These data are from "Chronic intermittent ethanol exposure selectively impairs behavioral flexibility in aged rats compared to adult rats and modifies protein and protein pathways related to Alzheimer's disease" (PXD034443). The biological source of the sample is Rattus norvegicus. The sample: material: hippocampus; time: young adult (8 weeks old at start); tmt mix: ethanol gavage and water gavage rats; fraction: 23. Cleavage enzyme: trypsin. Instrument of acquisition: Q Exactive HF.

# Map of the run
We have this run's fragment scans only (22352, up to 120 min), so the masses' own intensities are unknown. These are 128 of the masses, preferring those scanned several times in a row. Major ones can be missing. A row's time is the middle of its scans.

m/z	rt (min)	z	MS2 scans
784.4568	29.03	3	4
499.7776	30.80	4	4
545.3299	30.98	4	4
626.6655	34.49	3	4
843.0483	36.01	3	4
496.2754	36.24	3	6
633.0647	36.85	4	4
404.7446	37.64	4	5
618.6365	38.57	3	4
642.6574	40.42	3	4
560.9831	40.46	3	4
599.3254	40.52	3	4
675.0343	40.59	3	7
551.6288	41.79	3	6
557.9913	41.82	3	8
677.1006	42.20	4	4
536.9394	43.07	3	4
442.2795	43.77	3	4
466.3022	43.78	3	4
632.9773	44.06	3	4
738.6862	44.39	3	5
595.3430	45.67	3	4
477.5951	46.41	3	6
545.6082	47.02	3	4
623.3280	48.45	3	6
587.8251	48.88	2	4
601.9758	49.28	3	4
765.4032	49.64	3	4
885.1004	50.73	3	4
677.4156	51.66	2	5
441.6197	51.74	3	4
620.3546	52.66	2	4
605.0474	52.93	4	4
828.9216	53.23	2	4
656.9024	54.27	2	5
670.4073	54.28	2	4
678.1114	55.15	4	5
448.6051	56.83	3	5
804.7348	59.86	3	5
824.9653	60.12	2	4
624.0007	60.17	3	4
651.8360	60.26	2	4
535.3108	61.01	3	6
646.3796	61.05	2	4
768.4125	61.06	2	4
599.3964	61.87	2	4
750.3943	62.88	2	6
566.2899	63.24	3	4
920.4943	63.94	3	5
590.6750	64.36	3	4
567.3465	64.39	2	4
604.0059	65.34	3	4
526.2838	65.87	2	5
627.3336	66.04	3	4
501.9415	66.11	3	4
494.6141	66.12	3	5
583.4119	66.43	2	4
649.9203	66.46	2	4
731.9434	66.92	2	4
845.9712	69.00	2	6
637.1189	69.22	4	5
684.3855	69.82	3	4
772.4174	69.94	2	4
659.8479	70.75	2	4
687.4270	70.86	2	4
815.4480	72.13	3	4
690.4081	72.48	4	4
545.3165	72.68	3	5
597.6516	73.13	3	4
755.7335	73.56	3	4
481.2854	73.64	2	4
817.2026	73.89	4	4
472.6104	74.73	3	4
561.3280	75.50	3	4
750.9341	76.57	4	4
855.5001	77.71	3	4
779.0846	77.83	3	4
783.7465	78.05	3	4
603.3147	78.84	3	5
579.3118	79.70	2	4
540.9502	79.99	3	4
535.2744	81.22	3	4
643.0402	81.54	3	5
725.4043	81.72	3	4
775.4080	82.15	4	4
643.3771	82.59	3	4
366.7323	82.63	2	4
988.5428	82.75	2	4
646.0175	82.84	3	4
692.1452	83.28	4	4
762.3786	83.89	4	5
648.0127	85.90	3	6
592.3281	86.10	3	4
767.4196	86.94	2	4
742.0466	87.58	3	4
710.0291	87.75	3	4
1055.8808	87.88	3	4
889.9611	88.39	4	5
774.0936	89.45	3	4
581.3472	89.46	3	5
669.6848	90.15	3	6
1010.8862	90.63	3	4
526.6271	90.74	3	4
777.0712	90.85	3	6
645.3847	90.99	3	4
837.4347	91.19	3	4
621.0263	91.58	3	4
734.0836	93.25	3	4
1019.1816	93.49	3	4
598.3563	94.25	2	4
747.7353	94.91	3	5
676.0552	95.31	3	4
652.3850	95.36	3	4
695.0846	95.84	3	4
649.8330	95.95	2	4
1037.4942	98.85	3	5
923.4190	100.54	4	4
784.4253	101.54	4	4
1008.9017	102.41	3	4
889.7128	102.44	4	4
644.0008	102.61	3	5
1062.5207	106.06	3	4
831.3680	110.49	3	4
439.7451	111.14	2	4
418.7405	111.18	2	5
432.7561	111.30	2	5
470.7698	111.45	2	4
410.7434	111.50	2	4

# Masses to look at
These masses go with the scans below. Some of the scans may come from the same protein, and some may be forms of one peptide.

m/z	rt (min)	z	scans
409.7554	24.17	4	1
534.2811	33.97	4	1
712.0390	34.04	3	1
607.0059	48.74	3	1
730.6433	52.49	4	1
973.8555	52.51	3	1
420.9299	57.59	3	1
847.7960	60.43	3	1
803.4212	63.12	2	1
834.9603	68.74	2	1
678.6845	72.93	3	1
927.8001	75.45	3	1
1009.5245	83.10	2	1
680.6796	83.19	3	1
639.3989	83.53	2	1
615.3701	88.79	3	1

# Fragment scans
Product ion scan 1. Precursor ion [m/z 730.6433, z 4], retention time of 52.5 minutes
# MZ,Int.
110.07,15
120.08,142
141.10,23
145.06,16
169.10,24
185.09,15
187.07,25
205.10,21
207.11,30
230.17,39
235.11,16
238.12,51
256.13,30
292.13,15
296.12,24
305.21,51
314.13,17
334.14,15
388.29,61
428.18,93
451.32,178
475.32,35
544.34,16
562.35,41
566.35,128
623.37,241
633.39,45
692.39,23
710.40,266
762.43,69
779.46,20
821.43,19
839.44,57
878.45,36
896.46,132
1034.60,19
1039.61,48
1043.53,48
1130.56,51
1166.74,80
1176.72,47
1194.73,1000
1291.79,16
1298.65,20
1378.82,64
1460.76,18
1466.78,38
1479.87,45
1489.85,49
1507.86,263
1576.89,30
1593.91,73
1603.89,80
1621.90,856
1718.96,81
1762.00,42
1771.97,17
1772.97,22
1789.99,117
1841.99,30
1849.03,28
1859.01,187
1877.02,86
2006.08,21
Interpretation: [+304.2071]-GISAEK[+304.2071]PSENPASFGESGDK[+304.2071] (very high)
Source protein: Synergin gamma (Synrg, Q9JKC9)
Labelled peaks:
451.32	y1
566.35	y2
623.37	y3
710.40	y4
839.44	y5
896.46	y6
1043.53	y7
1130.56	y8
1298.65	y10
475.32	b2
562.35	b3
633.39	b4
762.43	b5
1194.73	b6
1291.79	b7
1378.82	b8
1507.86	b9
1621.90	b10
1718.96	b11
1789.99	b12
1877.02	b13
692.39	y4-18
821.43	y5-18
878.45	y6-18
544.34	b3-18
1176.72	b6-18
1489.85	b9-18
1603.89	b10-18
1771.97	b12-18
1772.97	b12-17
1859.01	b13-18
2006.08	b14-18
1166.74	a6
1479.87	a9
1593.91	a10
1762.00	a12
1849.03	a13
141.10	int(PA-28)
145.06	int(SG)
169.10	int(PA)
185.09	int(PS)
187.07	int(GE)
205.10	int(FG)
207.11	int(SF-28)
235.11	int(SF)
238.12	int(PAS-18)
256.13	int(PAS)
292.13	int(SFG)
296.12	int(PSE-18)
314.13	int(PSE)
334.14	int(FGE)
428.18	int(PSEN)
120.08	imm(F)
305.21	cleaved tag

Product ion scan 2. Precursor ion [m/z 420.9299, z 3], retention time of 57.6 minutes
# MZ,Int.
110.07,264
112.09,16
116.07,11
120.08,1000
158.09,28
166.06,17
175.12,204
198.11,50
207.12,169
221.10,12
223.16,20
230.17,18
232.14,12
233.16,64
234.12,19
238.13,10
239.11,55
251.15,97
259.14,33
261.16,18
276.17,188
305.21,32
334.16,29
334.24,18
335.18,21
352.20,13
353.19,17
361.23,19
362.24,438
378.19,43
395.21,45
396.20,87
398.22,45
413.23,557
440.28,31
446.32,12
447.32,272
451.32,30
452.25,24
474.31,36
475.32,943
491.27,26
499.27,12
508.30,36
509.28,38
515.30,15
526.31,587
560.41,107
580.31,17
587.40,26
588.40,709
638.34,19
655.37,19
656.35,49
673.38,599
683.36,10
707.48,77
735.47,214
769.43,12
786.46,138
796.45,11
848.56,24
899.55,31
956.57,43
Interpretation: [+304.2071]-GLLFLHTR (very high)
Source protein: non-specific serine/threonine protein kinase (Wnk2, A0A0G2KAS8)
Labelled peaks:
175.12	y1
276.17	y2
413.23	y3
207.12	y3^2
526.31	y4
673.38	y5
786.46	y6
899.55	y7
362.24	b1
475.32	b2
588.40	b3
735.47	b4
848.56	b5
158.09	y1-17
259.14	y2-17
395.21	y3-18
396.20	y3-17
198.11	y3-18^2
508.30	y4-18
509.28	y4-17
655.37	y5-18
656.35	y5-17
769.43	y6-17
334.24	a1
447.32	a2
560.41	a3
707.48	a4
221.10	int(HT-18)
223.16	int(LH-28)
233.16	int(LF-28)
239.11	int(HT)
251.15	int(LH)
261.16	int(LF)
352.20	int(LHT)
398.22	int(FLH)
499.27	int(FLHT)
110.07	imm(H)
112.09	imm(R-17)
120.08	imm(F)
305.21	cleaved tag

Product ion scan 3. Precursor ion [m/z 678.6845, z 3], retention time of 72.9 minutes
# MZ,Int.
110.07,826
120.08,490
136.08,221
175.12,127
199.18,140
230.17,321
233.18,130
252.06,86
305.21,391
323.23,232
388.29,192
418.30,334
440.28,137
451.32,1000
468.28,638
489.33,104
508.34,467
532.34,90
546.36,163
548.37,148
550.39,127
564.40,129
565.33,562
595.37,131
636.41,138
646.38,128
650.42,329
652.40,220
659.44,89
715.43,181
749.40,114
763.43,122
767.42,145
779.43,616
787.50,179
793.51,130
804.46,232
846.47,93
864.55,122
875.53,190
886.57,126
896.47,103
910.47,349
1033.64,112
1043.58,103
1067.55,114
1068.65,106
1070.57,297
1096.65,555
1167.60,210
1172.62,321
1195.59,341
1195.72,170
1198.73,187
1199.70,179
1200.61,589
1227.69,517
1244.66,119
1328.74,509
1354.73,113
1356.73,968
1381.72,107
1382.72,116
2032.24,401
Interpretation: [+304.2071]-IM[+15.9949]VDMLDEDGSGK[+304.2071] (very high)
Source protein: Calpain-2 catalytic subunit (Capn2, Q07009)
Labelled peaks:
451.32	y1
508.34	y2
595.37	y3
652.40	y4
767.42	y5
896.47	y6
418.30	b1
565.33	b2
779.43	b4
910.47	b5
715.43	b4-64
846.47	b5-64
636.41	a3
305.21	cleaved tag

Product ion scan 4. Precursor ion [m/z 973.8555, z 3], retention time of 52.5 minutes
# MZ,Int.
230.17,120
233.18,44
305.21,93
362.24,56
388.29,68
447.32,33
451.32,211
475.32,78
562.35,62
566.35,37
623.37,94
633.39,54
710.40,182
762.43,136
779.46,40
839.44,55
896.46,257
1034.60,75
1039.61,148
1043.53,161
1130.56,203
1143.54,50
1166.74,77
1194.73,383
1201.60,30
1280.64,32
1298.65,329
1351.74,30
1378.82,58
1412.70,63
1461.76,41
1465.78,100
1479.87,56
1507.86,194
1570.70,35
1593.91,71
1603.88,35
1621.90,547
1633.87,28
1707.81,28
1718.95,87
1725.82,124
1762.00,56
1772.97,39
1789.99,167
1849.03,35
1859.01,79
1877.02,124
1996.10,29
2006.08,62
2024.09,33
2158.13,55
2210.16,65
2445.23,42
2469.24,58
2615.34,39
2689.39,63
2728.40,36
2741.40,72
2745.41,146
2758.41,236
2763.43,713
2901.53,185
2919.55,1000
Same neutral mass as scan 1, at another charge and at about the same time. The peaks in common include scan 1's y2, y3, y4, y5, y6, y7, y8 and y10.
Interpretation: [+304.2071]-GISAEK[+304.2071]PSENPASFGESGDK[+304.2071] (very high)
Source protein: Synergin gamma (Synrg, Q9JKC9)
Labelled peaks:
451.32	y1
566.35	y2
623.37	y3
710.40	y4
839.44	y5
896.46	y6
1043.53	y7
1130.56	y8
1201.60	y9
1298.65	y10
1412.70	y11
1725.82	y14
2158.13	y15
2445.23	y18
362.24	b1
475.32	b2
562.35	b3
633.39	b4
762.43	b5
1194.73	b6
1378.82	b8
1507.86	b9
1621.90	b10
1718.95	b11
1789.99	b12
1877.02	b13
2024.09	b14
2210.16	b16
2469.24	b19
1280.64	y10-18
1707.81	y14-18
1603.88	b10-18
1772.97	b12-17
1859.01	b13-18
2006.08	b14-18
447.32	a2
1166.74	a6
1479.87	a9
1593.91	a10
1762.00	a12
1849.03	a13
1996.10	a14
2919.55	parent
305.21	cleaved tag

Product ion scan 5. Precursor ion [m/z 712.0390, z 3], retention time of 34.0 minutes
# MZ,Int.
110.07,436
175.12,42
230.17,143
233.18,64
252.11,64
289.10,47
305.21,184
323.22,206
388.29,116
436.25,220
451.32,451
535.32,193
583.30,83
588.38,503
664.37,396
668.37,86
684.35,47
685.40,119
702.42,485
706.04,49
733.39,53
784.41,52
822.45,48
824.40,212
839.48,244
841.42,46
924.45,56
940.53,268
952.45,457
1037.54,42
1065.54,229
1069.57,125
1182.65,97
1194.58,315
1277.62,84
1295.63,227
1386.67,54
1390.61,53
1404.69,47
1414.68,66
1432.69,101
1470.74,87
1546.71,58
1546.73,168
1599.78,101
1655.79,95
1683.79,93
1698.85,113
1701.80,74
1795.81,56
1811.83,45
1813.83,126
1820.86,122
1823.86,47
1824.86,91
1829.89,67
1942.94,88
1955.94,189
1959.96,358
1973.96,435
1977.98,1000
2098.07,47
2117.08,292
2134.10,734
Interpretation: [+304.2071]-MVEC[+57.0215]QLETHNHK[+304.2071] (very high)
Source protein: non-specific serine/threonine protein kinase (Wnk2, A0A0G2KAS8)
Labelled peaks:
451.32	y1
588.38	y2
702.42	y3
839.48	y4
940.53	y5
1069.57	y6
1182.65	y7
1470.74	y9
1599.78	y10
1698.85	y11
436.25	b1
535.32	b2
664.37	b3
824.40	b4
952.45	b5
1065.54	b6
1194.58	b7
1295.63	b8
1432.69	b9
1546.73	b10
1683.79	b11
685.40	y3-17
822.45	y4-17
841.42	y11-17^2
1277.62	b8-18
1414.68	b9-18
924.45	a5
1037.54	a6
1404.69	a9
1655.79	a11
706.04	parent-18^3
2134.10	parent
252.11	int(HN)
289.10	int(C[+57.0215]Q)
110.07	imm(H)
305.21	cleaved tag

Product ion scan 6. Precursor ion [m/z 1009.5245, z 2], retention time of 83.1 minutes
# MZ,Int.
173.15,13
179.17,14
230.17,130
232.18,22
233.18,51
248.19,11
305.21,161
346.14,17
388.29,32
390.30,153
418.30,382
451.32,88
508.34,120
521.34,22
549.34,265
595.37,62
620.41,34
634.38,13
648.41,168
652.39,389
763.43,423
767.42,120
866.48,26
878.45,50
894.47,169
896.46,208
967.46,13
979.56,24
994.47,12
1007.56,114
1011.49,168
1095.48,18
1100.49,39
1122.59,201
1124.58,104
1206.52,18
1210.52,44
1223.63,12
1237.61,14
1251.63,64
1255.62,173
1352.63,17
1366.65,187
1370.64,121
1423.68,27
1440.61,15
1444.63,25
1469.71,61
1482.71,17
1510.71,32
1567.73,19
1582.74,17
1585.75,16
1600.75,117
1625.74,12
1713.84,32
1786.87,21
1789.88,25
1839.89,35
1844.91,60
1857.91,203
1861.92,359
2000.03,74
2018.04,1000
Relative to scan 3, the neutral mass is about 16.00 Da lighter. The peaks in common include that scan's b1, y1, y2, y3, y4, y5 and y6. Moved by the same mass: scan 3's b2 to 549.34, b4 to 763.43, b5 to 894.47.
Interpretation: [+304.2071]-IMVDMLDEDGSGK[+304.2071] (very high)
Source protein: Calpain-2 catalytic subunit (Capn2, Q07009)
Labelled peaks:
451.32	y1
508.34	y2
595.37	y3
652.39	y4
767.42	y5
896.46	y6
1011.49	y7
1124.58	y8
1255.62	y9
1370.64	y10
1469.71	y11
1600.75	y12
418.30	b1
549.34	b2
648.41	b3
763.43	b4
894.47	b5
1007.56	b6
1122.59	b7
1251.63	b8
1366.65	b9
1423.68	b10
1510.71	b11
1567.73	b12
634.38	y4-18
878.45	y6-18
994.47	y7-17
1237.61	y9-18
1352.63	y10-18
1582.74	y12-18
390.30	a1
521.34	a2
620.41	a3
866.48	a5
979.56	a6
1223.63	a8
1482.71	a11
2018.04	parent
346.14	int(MVD)
305.21	cleaved tag

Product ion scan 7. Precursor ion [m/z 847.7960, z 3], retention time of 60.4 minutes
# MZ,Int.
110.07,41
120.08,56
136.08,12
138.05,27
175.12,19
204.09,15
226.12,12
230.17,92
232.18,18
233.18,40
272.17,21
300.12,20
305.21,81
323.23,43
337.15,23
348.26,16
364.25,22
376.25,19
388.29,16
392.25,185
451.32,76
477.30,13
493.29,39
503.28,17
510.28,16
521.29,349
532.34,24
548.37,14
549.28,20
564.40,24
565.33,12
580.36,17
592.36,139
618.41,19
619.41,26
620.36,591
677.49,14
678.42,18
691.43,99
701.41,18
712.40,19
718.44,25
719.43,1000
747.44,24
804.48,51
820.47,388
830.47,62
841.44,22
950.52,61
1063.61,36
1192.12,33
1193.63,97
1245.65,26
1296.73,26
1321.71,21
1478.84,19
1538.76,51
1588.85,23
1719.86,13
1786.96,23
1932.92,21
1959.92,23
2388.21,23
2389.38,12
Interpretation: [+304.2071]-EDIK[+304.2071]SDGFSIETC[+57.0215]K[+304.2071] (high)
Source protein: Calpain-2 catalytic subunit (Capn2, Q07009)
Labelled peaks:
451.32	y1
712.40	y3
841.44	y4
1245.65	y8
549.28	b2
1296.73	b6
120.08	imm(F)
305.21	cleaved tag

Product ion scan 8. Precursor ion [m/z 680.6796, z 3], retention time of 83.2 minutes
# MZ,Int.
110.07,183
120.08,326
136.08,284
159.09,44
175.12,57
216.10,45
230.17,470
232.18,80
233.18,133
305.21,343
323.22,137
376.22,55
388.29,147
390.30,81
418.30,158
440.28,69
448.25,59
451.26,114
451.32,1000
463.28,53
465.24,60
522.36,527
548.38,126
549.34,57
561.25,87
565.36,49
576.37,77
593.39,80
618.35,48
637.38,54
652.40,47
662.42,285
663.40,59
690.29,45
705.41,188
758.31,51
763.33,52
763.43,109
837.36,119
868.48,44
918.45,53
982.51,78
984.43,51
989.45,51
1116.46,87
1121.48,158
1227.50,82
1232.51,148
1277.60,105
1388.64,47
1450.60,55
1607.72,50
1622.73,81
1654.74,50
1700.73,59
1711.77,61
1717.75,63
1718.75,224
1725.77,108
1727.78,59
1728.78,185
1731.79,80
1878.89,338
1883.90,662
Compared with scan 6, this peptide measures about 21.98 Da heavier. The peaks in common include that scan's b1, b2, b4, y1 and y4. Shifted by that mass: scan 6's b9 to 1388.64, y6 to 918.45, y9 to 1277.60, y12 to 1622.73.
Interpretation: [+304.2071]-IMVDMLDEDGSGK[+304.2071] with a sodium ion in place of a proton (+21.982 Da); the site is not settled (high)
Source protein: Calpain-2 catalytic subunit (Capn2, Q07009)
Labelled peaks:
451.32	y1
652.40	y4
918.45	y6
1277.60	y9
1622.73	y12
418.30	b1
549.34	b2
763.43	b4
1388.64	b9
390.30	a1
305.21	cleaved tag

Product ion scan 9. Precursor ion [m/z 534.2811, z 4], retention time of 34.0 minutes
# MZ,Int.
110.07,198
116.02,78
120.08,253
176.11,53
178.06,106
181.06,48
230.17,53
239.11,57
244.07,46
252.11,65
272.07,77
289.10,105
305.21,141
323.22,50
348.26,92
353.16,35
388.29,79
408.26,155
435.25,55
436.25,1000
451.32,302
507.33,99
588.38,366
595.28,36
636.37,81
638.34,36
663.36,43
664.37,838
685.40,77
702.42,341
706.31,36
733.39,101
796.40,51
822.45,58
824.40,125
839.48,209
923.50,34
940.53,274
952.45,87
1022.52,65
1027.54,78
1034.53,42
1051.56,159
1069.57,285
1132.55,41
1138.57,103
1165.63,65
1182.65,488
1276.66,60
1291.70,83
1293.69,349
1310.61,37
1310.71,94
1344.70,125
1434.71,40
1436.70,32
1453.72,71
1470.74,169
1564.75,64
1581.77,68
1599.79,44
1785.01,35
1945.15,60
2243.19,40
Same neutral mass as scan 5, at another charge and at about the same time. The peaks in common include scan 5's y2, y3, y4, y5, y6, y7, y9 and y10.
Interpretation: [+304.2071]-MVEC[+57.0215]QLETHNHK[+304.2071] (very high)
Source protein: non-specific serine/threonine protein kinase (Wnk2, A0A0G2KAS8)
Labelled peaks:
451.32	y1
588.38	y2
702.42	y3
839.48	y4
940.53	y5
1069.57	y6
1182.65	y7
1310.71	y8
1470.74	y9
1599.79	y10
436.25	b1
664.37	b3
824.40	b4
952.45	b5
685.40	y3-17
822.45	y4-17
923.50	y5-17
1051.56	y6-18
1165.63	y7-17
1293.69	y8-17
1453.72	y9-17
1581.77	y10-18
408.26	a1
507.33	a2
636.37	a3
796.40	a4
239.11	int(TH)
252.11	int(HN)
289.10	int(C[+57.0215]Q)
353.16	int(THN)
110.07	imm(H)
305.21	cleaved tag

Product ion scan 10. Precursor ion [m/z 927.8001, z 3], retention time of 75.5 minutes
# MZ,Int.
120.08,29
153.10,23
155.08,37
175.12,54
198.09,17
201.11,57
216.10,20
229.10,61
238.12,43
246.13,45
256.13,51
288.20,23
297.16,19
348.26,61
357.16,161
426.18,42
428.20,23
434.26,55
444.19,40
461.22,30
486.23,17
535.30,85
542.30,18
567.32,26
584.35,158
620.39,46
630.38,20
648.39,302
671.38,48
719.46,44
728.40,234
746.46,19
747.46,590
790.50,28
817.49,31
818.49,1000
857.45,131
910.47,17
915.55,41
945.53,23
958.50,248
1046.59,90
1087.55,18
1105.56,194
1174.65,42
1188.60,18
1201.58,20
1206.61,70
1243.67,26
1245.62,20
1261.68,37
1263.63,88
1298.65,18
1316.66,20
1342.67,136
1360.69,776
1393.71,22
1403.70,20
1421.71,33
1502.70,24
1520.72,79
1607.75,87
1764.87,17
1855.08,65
Interpretation: [+304.2071]-ETLVAPMQSC[+57.0215]PGTFTEGSPAQLR (very high)
Source protein: non-specific serine/threonine protein kinase (Wnk2, A0A0G2KAS8)
Labelled peaks:
175.12	y1
288.20	y2
584.35	y5
671.38	y6
728.40	y7
857.45	y8
958.50	y9
1105.56	y10
1206.61	y11
1263.63	y12
1360.69	y13
1520.72	y14
1607.75	y15
434.26	b1
535.30	b2
648.39	b3
747.46	b4
818.49	b5
915.55	b6
1046.59	b7
1174.65	b8
1261.68	b9
1421.71	b10
567.32	y5-17
1087.55	y10-18
1188.60	y11-18
1245.62	y12-18
1342.67	y13-18
1502.70	y14-18
630.38	b3-18
1243.67	b9-18
1403.70	b10-18
620.39	a3
719.46	a4
790.50	a5
1393.71	a10
155.08	int(PG)
198.09	int(QS-18)
201.11	int(PM-28)
216.10	int(QS)
229.10	int(PM)
238.12	int(PGT-18)
256.13	int(PGT)
297.16	int(PAQ)
357.16	int(PMQ)
428.20	int(APMQ)
444.19	int(PMQS)
120.08	imm(F)

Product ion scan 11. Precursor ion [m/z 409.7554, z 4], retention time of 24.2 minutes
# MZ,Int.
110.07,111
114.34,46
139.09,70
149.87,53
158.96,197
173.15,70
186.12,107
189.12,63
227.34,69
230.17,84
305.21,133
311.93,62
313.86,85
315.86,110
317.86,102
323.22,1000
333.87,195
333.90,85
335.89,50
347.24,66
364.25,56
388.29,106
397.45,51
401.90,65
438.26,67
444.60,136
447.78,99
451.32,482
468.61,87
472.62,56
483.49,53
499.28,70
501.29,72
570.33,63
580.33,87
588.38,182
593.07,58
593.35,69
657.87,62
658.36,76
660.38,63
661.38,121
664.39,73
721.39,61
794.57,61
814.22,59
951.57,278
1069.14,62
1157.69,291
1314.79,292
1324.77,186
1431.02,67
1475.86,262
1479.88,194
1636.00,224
Interpretation: no confident match

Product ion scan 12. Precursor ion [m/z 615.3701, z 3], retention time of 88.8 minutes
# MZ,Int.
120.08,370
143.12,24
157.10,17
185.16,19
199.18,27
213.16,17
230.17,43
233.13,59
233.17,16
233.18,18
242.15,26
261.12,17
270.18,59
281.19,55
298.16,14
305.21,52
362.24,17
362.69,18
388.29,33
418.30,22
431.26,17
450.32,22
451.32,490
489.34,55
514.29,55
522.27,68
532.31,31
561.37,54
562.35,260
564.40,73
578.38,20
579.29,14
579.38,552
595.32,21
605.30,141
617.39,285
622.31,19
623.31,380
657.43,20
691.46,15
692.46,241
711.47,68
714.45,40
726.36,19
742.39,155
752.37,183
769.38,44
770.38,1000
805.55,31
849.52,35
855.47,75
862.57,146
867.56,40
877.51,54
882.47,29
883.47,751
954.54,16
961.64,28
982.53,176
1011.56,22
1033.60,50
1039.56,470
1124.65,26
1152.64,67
Interpretation: [+304.2071]-GC[+57.0215]TFLVGLIQK[+304.2071] (very high)
Source protein: Calpain-2 catalytic subunit (Capn2, Q07009)
Labelled peaks:
451.32	y1
579.38	y2
692.46	y3
805.55	y4
862.57	y5
961.64	y6
362.24	b1
522.27	b2
623.31	b3
770.38	b4
883.47	b5
982.53	b6
1039.56	b7
1152.64	b8
561.37	y2-18
562.35	y2-17
605.30	b3-18
752.37	b4-18
595.32	a3
742.39	a4
855.47	a5
954.54	a6
1011.56	a7
1124.65	a8
157.10	int(VG)
185.16	int(LV-28)
213.16	int(LV)
242.15	int(IQ)
270.18	int(LVG)
120.08	imm(F)
305.21	cleaved tag

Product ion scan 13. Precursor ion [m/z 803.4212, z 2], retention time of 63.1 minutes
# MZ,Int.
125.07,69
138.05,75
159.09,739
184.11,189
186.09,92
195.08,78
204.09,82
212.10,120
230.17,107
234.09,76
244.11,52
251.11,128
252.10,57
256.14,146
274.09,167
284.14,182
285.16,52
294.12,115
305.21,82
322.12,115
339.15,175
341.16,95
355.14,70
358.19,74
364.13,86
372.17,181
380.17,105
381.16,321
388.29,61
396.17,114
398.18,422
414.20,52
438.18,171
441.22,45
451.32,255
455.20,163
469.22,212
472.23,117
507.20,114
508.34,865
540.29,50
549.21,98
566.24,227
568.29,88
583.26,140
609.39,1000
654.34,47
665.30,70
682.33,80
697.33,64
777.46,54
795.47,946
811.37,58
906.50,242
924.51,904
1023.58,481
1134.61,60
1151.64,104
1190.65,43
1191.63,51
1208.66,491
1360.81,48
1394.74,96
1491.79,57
Interpretation: NPWGQVEWTGK[+304.2071] (very high)
Source protein: Calpain-2 catalytic subunit (Capn2, Q07009)
Labelled peaks:
451.32	y1
508.34	y2
609.39	y3
795.47	y4
924.51	y5
1023.58	y6
1151.64	y7
1208.66	y8
1394.74	y9
1491.79	y10
212.10	b2
398.18	b3
455.20	b4
583.26	b5
682.33	b6
811.37	b7
777.46	y4-18
906.50	y5-18
1134.61	y7-17
1190.65	y8-18
1191.63	y8-17
195.08	b2-17
380.17	b3-18
381.16	b3-17
438.18	b4-17
566.24	b5-17
665.30	b6-17
184.11	a2
654.34	a6
186.09	int(GQ)
244.11	int(WG)
256.14	int(PW-28)
284.14	int(PW)
285.16	int(GQV)
341.16	int(PWG)
372.17	int(WGQ)
414.20	int(GQVE)
469.22	int(PWGQ)
568.29	int(PWGQV)
697.33	int(PWGQVE)
159.09	imm(W)
305.21	cleaved tag

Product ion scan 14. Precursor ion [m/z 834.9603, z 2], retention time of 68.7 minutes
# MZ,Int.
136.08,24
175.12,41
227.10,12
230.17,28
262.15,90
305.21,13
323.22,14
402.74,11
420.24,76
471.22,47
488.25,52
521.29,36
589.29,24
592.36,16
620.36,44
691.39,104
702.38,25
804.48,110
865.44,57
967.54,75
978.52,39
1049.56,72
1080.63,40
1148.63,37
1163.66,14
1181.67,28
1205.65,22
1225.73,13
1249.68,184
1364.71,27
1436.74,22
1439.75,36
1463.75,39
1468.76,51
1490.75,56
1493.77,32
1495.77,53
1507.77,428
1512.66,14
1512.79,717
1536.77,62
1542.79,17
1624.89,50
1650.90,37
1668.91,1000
Interpretation: [+304.2071]-DTVAIYLTPESR (very high)
Source protein: Exocyst complex component 2 (Exoc2, O54921)
Labelled peaks:
175.12	y1
262.15	y2
488.25	y4
589.29	y5
702.38	y6
865.44	y7
978.52	y8
1049.56	y9
1148.63	y10
1249.68	y11
420.24	b1
521.29	b2
620.36	b3
691.39	b4
804.48	b5
967.54	b6
1080.63	b7
1181.67	b8
471.22	y4-17
1163.66	b8-18
592.36	a3
1668.91	parent
136.08	imm(Y)
305.21	cleaved tag

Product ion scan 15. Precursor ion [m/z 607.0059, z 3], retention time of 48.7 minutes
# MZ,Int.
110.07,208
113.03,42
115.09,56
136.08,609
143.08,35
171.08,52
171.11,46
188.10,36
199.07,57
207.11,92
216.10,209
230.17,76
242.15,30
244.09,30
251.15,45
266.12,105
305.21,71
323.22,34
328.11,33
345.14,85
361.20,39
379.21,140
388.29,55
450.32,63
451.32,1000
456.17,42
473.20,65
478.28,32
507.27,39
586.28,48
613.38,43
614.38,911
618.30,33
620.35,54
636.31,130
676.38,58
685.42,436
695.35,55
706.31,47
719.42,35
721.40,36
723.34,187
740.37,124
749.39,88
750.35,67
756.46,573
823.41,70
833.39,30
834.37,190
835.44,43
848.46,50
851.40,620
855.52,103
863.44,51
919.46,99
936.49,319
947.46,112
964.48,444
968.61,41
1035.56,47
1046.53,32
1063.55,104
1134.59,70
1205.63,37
Interpretation: TNEQIHQLVAAYK[+304.2071] (very high)
Source protein: Annexin A6 (Anxa6, P48037)
Labelled peaks:
451.32	y1
614.38	y2
685.42	y3
756.46	y4
855.52	y5
968.61	y6
216.10	b2
345.14	b3
473.20	b4
586.28	b5
723.34	b6
851.40	b7
964.48	b8
1063.55	b9
1134.59	b10
1205.63	b11
199.07	b2-17
328.11	b3-17
456.17	b4-17
706.31	b6-17
833.39	b7-18
834.37	b7-17
947.46	b8-17
1046.53	b9-17
188.10	a2
695.35	a6
823.41	a7
936.49	a8
1035.56	a9
115.09	int(AA-28)
143.08	int(AA)
171.11	int(VA)
242.15	int(QI)
244.09	int(NE)
251.15	int(IH)
266.12	int(HQ)
379.21	int(QIH)
478.28	int(HQLV)
507.27	int(QIHQ)
110.07	imm(H)
136.08	imm(Y)
305.21	cleaved tag

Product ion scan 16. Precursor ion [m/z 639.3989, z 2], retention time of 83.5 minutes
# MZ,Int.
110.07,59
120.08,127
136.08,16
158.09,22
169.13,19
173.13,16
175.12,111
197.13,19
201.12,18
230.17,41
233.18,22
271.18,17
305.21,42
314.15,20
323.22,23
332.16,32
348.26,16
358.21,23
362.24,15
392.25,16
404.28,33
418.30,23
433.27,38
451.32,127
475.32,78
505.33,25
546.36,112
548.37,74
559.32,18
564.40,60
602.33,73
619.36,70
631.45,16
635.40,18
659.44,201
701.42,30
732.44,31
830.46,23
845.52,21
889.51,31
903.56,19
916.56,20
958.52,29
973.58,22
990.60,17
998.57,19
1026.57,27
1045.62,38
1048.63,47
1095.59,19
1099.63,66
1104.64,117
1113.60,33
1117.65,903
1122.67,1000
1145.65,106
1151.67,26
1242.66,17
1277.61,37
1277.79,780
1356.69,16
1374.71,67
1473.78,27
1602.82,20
Interpretation: [+304.2071]-GALLPFSLR (very high)
Source protein: Exocyst complex component 2 (Exoc2, O54921)
Labelled peaks:
175.12	y1
619.36	y5
732.44	y6
845.52	y7
916.56	y8
362.24	b1
433.27	b2
546.36	b3
659.44	b4
903.56	b6
990.60	b7
158.09	y1-17
271.18	y2-17
358.21	y3-17
602.33	y5-17
631.45	a4
1277.79	parent
120.08	imm(F)
305.21	cleaved tag

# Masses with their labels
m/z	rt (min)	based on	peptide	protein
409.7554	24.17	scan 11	no label	-
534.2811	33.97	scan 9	[+304.2071]-MVEC[+57.0215]QLETHNHK[+304.2071]	Wnk2
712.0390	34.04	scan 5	[+304.2071]-MVEC[+57.0215]QLETHNHK[+304.2071]	Wnk2
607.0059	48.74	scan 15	TNEQIHQLVAAYK[+304.2071]	Anxa6
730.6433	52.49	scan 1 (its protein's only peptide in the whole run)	[+304.2071]-GISAEK[+304.2071]PSENPASFGESGDK[+304.2071]	Synrg (rests on one peptide)
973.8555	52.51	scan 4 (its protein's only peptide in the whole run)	[+304.2071]-GISAEK[+304.2071]PSENPASFGESGDK[+304.2071]	Synrg (rests on one peptide)
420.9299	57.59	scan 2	[+304.2071]-GLLFLHTR	Wnk2
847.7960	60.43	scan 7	[+304.2071]-EDIK[+304.2071]SDGFSIETC[+57.0215]K[+304.2071]	Capn2
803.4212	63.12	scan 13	NPWGQVEWTGK[+304.2071]	Capn2
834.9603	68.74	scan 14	[+304.2071]-DTVAIYLTPESR	Exoc2
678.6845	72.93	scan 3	[+304.2071]-IM[+15.9949]VDMLDEDGSGK[+304.2071]	Capn2
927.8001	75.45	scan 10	[+304.2071]-ETLVAPMQSC[+57.0215]PGTFTEGSPAQLR	Wnk2
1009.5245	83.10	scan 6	[+304.2071]-IMVDMLDEDGSGK[+304.2071]	Capn2
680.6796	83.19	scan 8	[+304.2071]-IMVDMLDEDGSGK[+304.2071] plus a sodium ion in place of a proton (+21.982 Da), site not determined	Capn2
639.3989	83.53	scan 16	[+304.2071]-GALLPFSLR	Exoc2
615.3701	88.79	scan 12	[+304.2071]-GC[+57.0215]TFLVGLIQK[+304.2071]	Capn2

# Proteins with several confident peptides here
- Scans 2, 5, 9 and 10: 3 peptides of non-specific serine/threonine protein kinase (Wnk2, A0A0G2KAS8). These scans cover residues 308-315, 1153-1164 and 1648-1670 of its 2153 residues.
- Scans 3, 6, 7, 8, 12 and 13: 4 peptides of Calpain-2 catalytic subunit (Capn2, Q07009). These scans cover residues 286-296, 404-414 and 565-591 of its 700 residues.
- Scans 14 and 16: 2 peptides of Exocyst complex component 2 (Exoc2, O54921). These scans cover residues 519-527 and 863-874 of its 924 residues.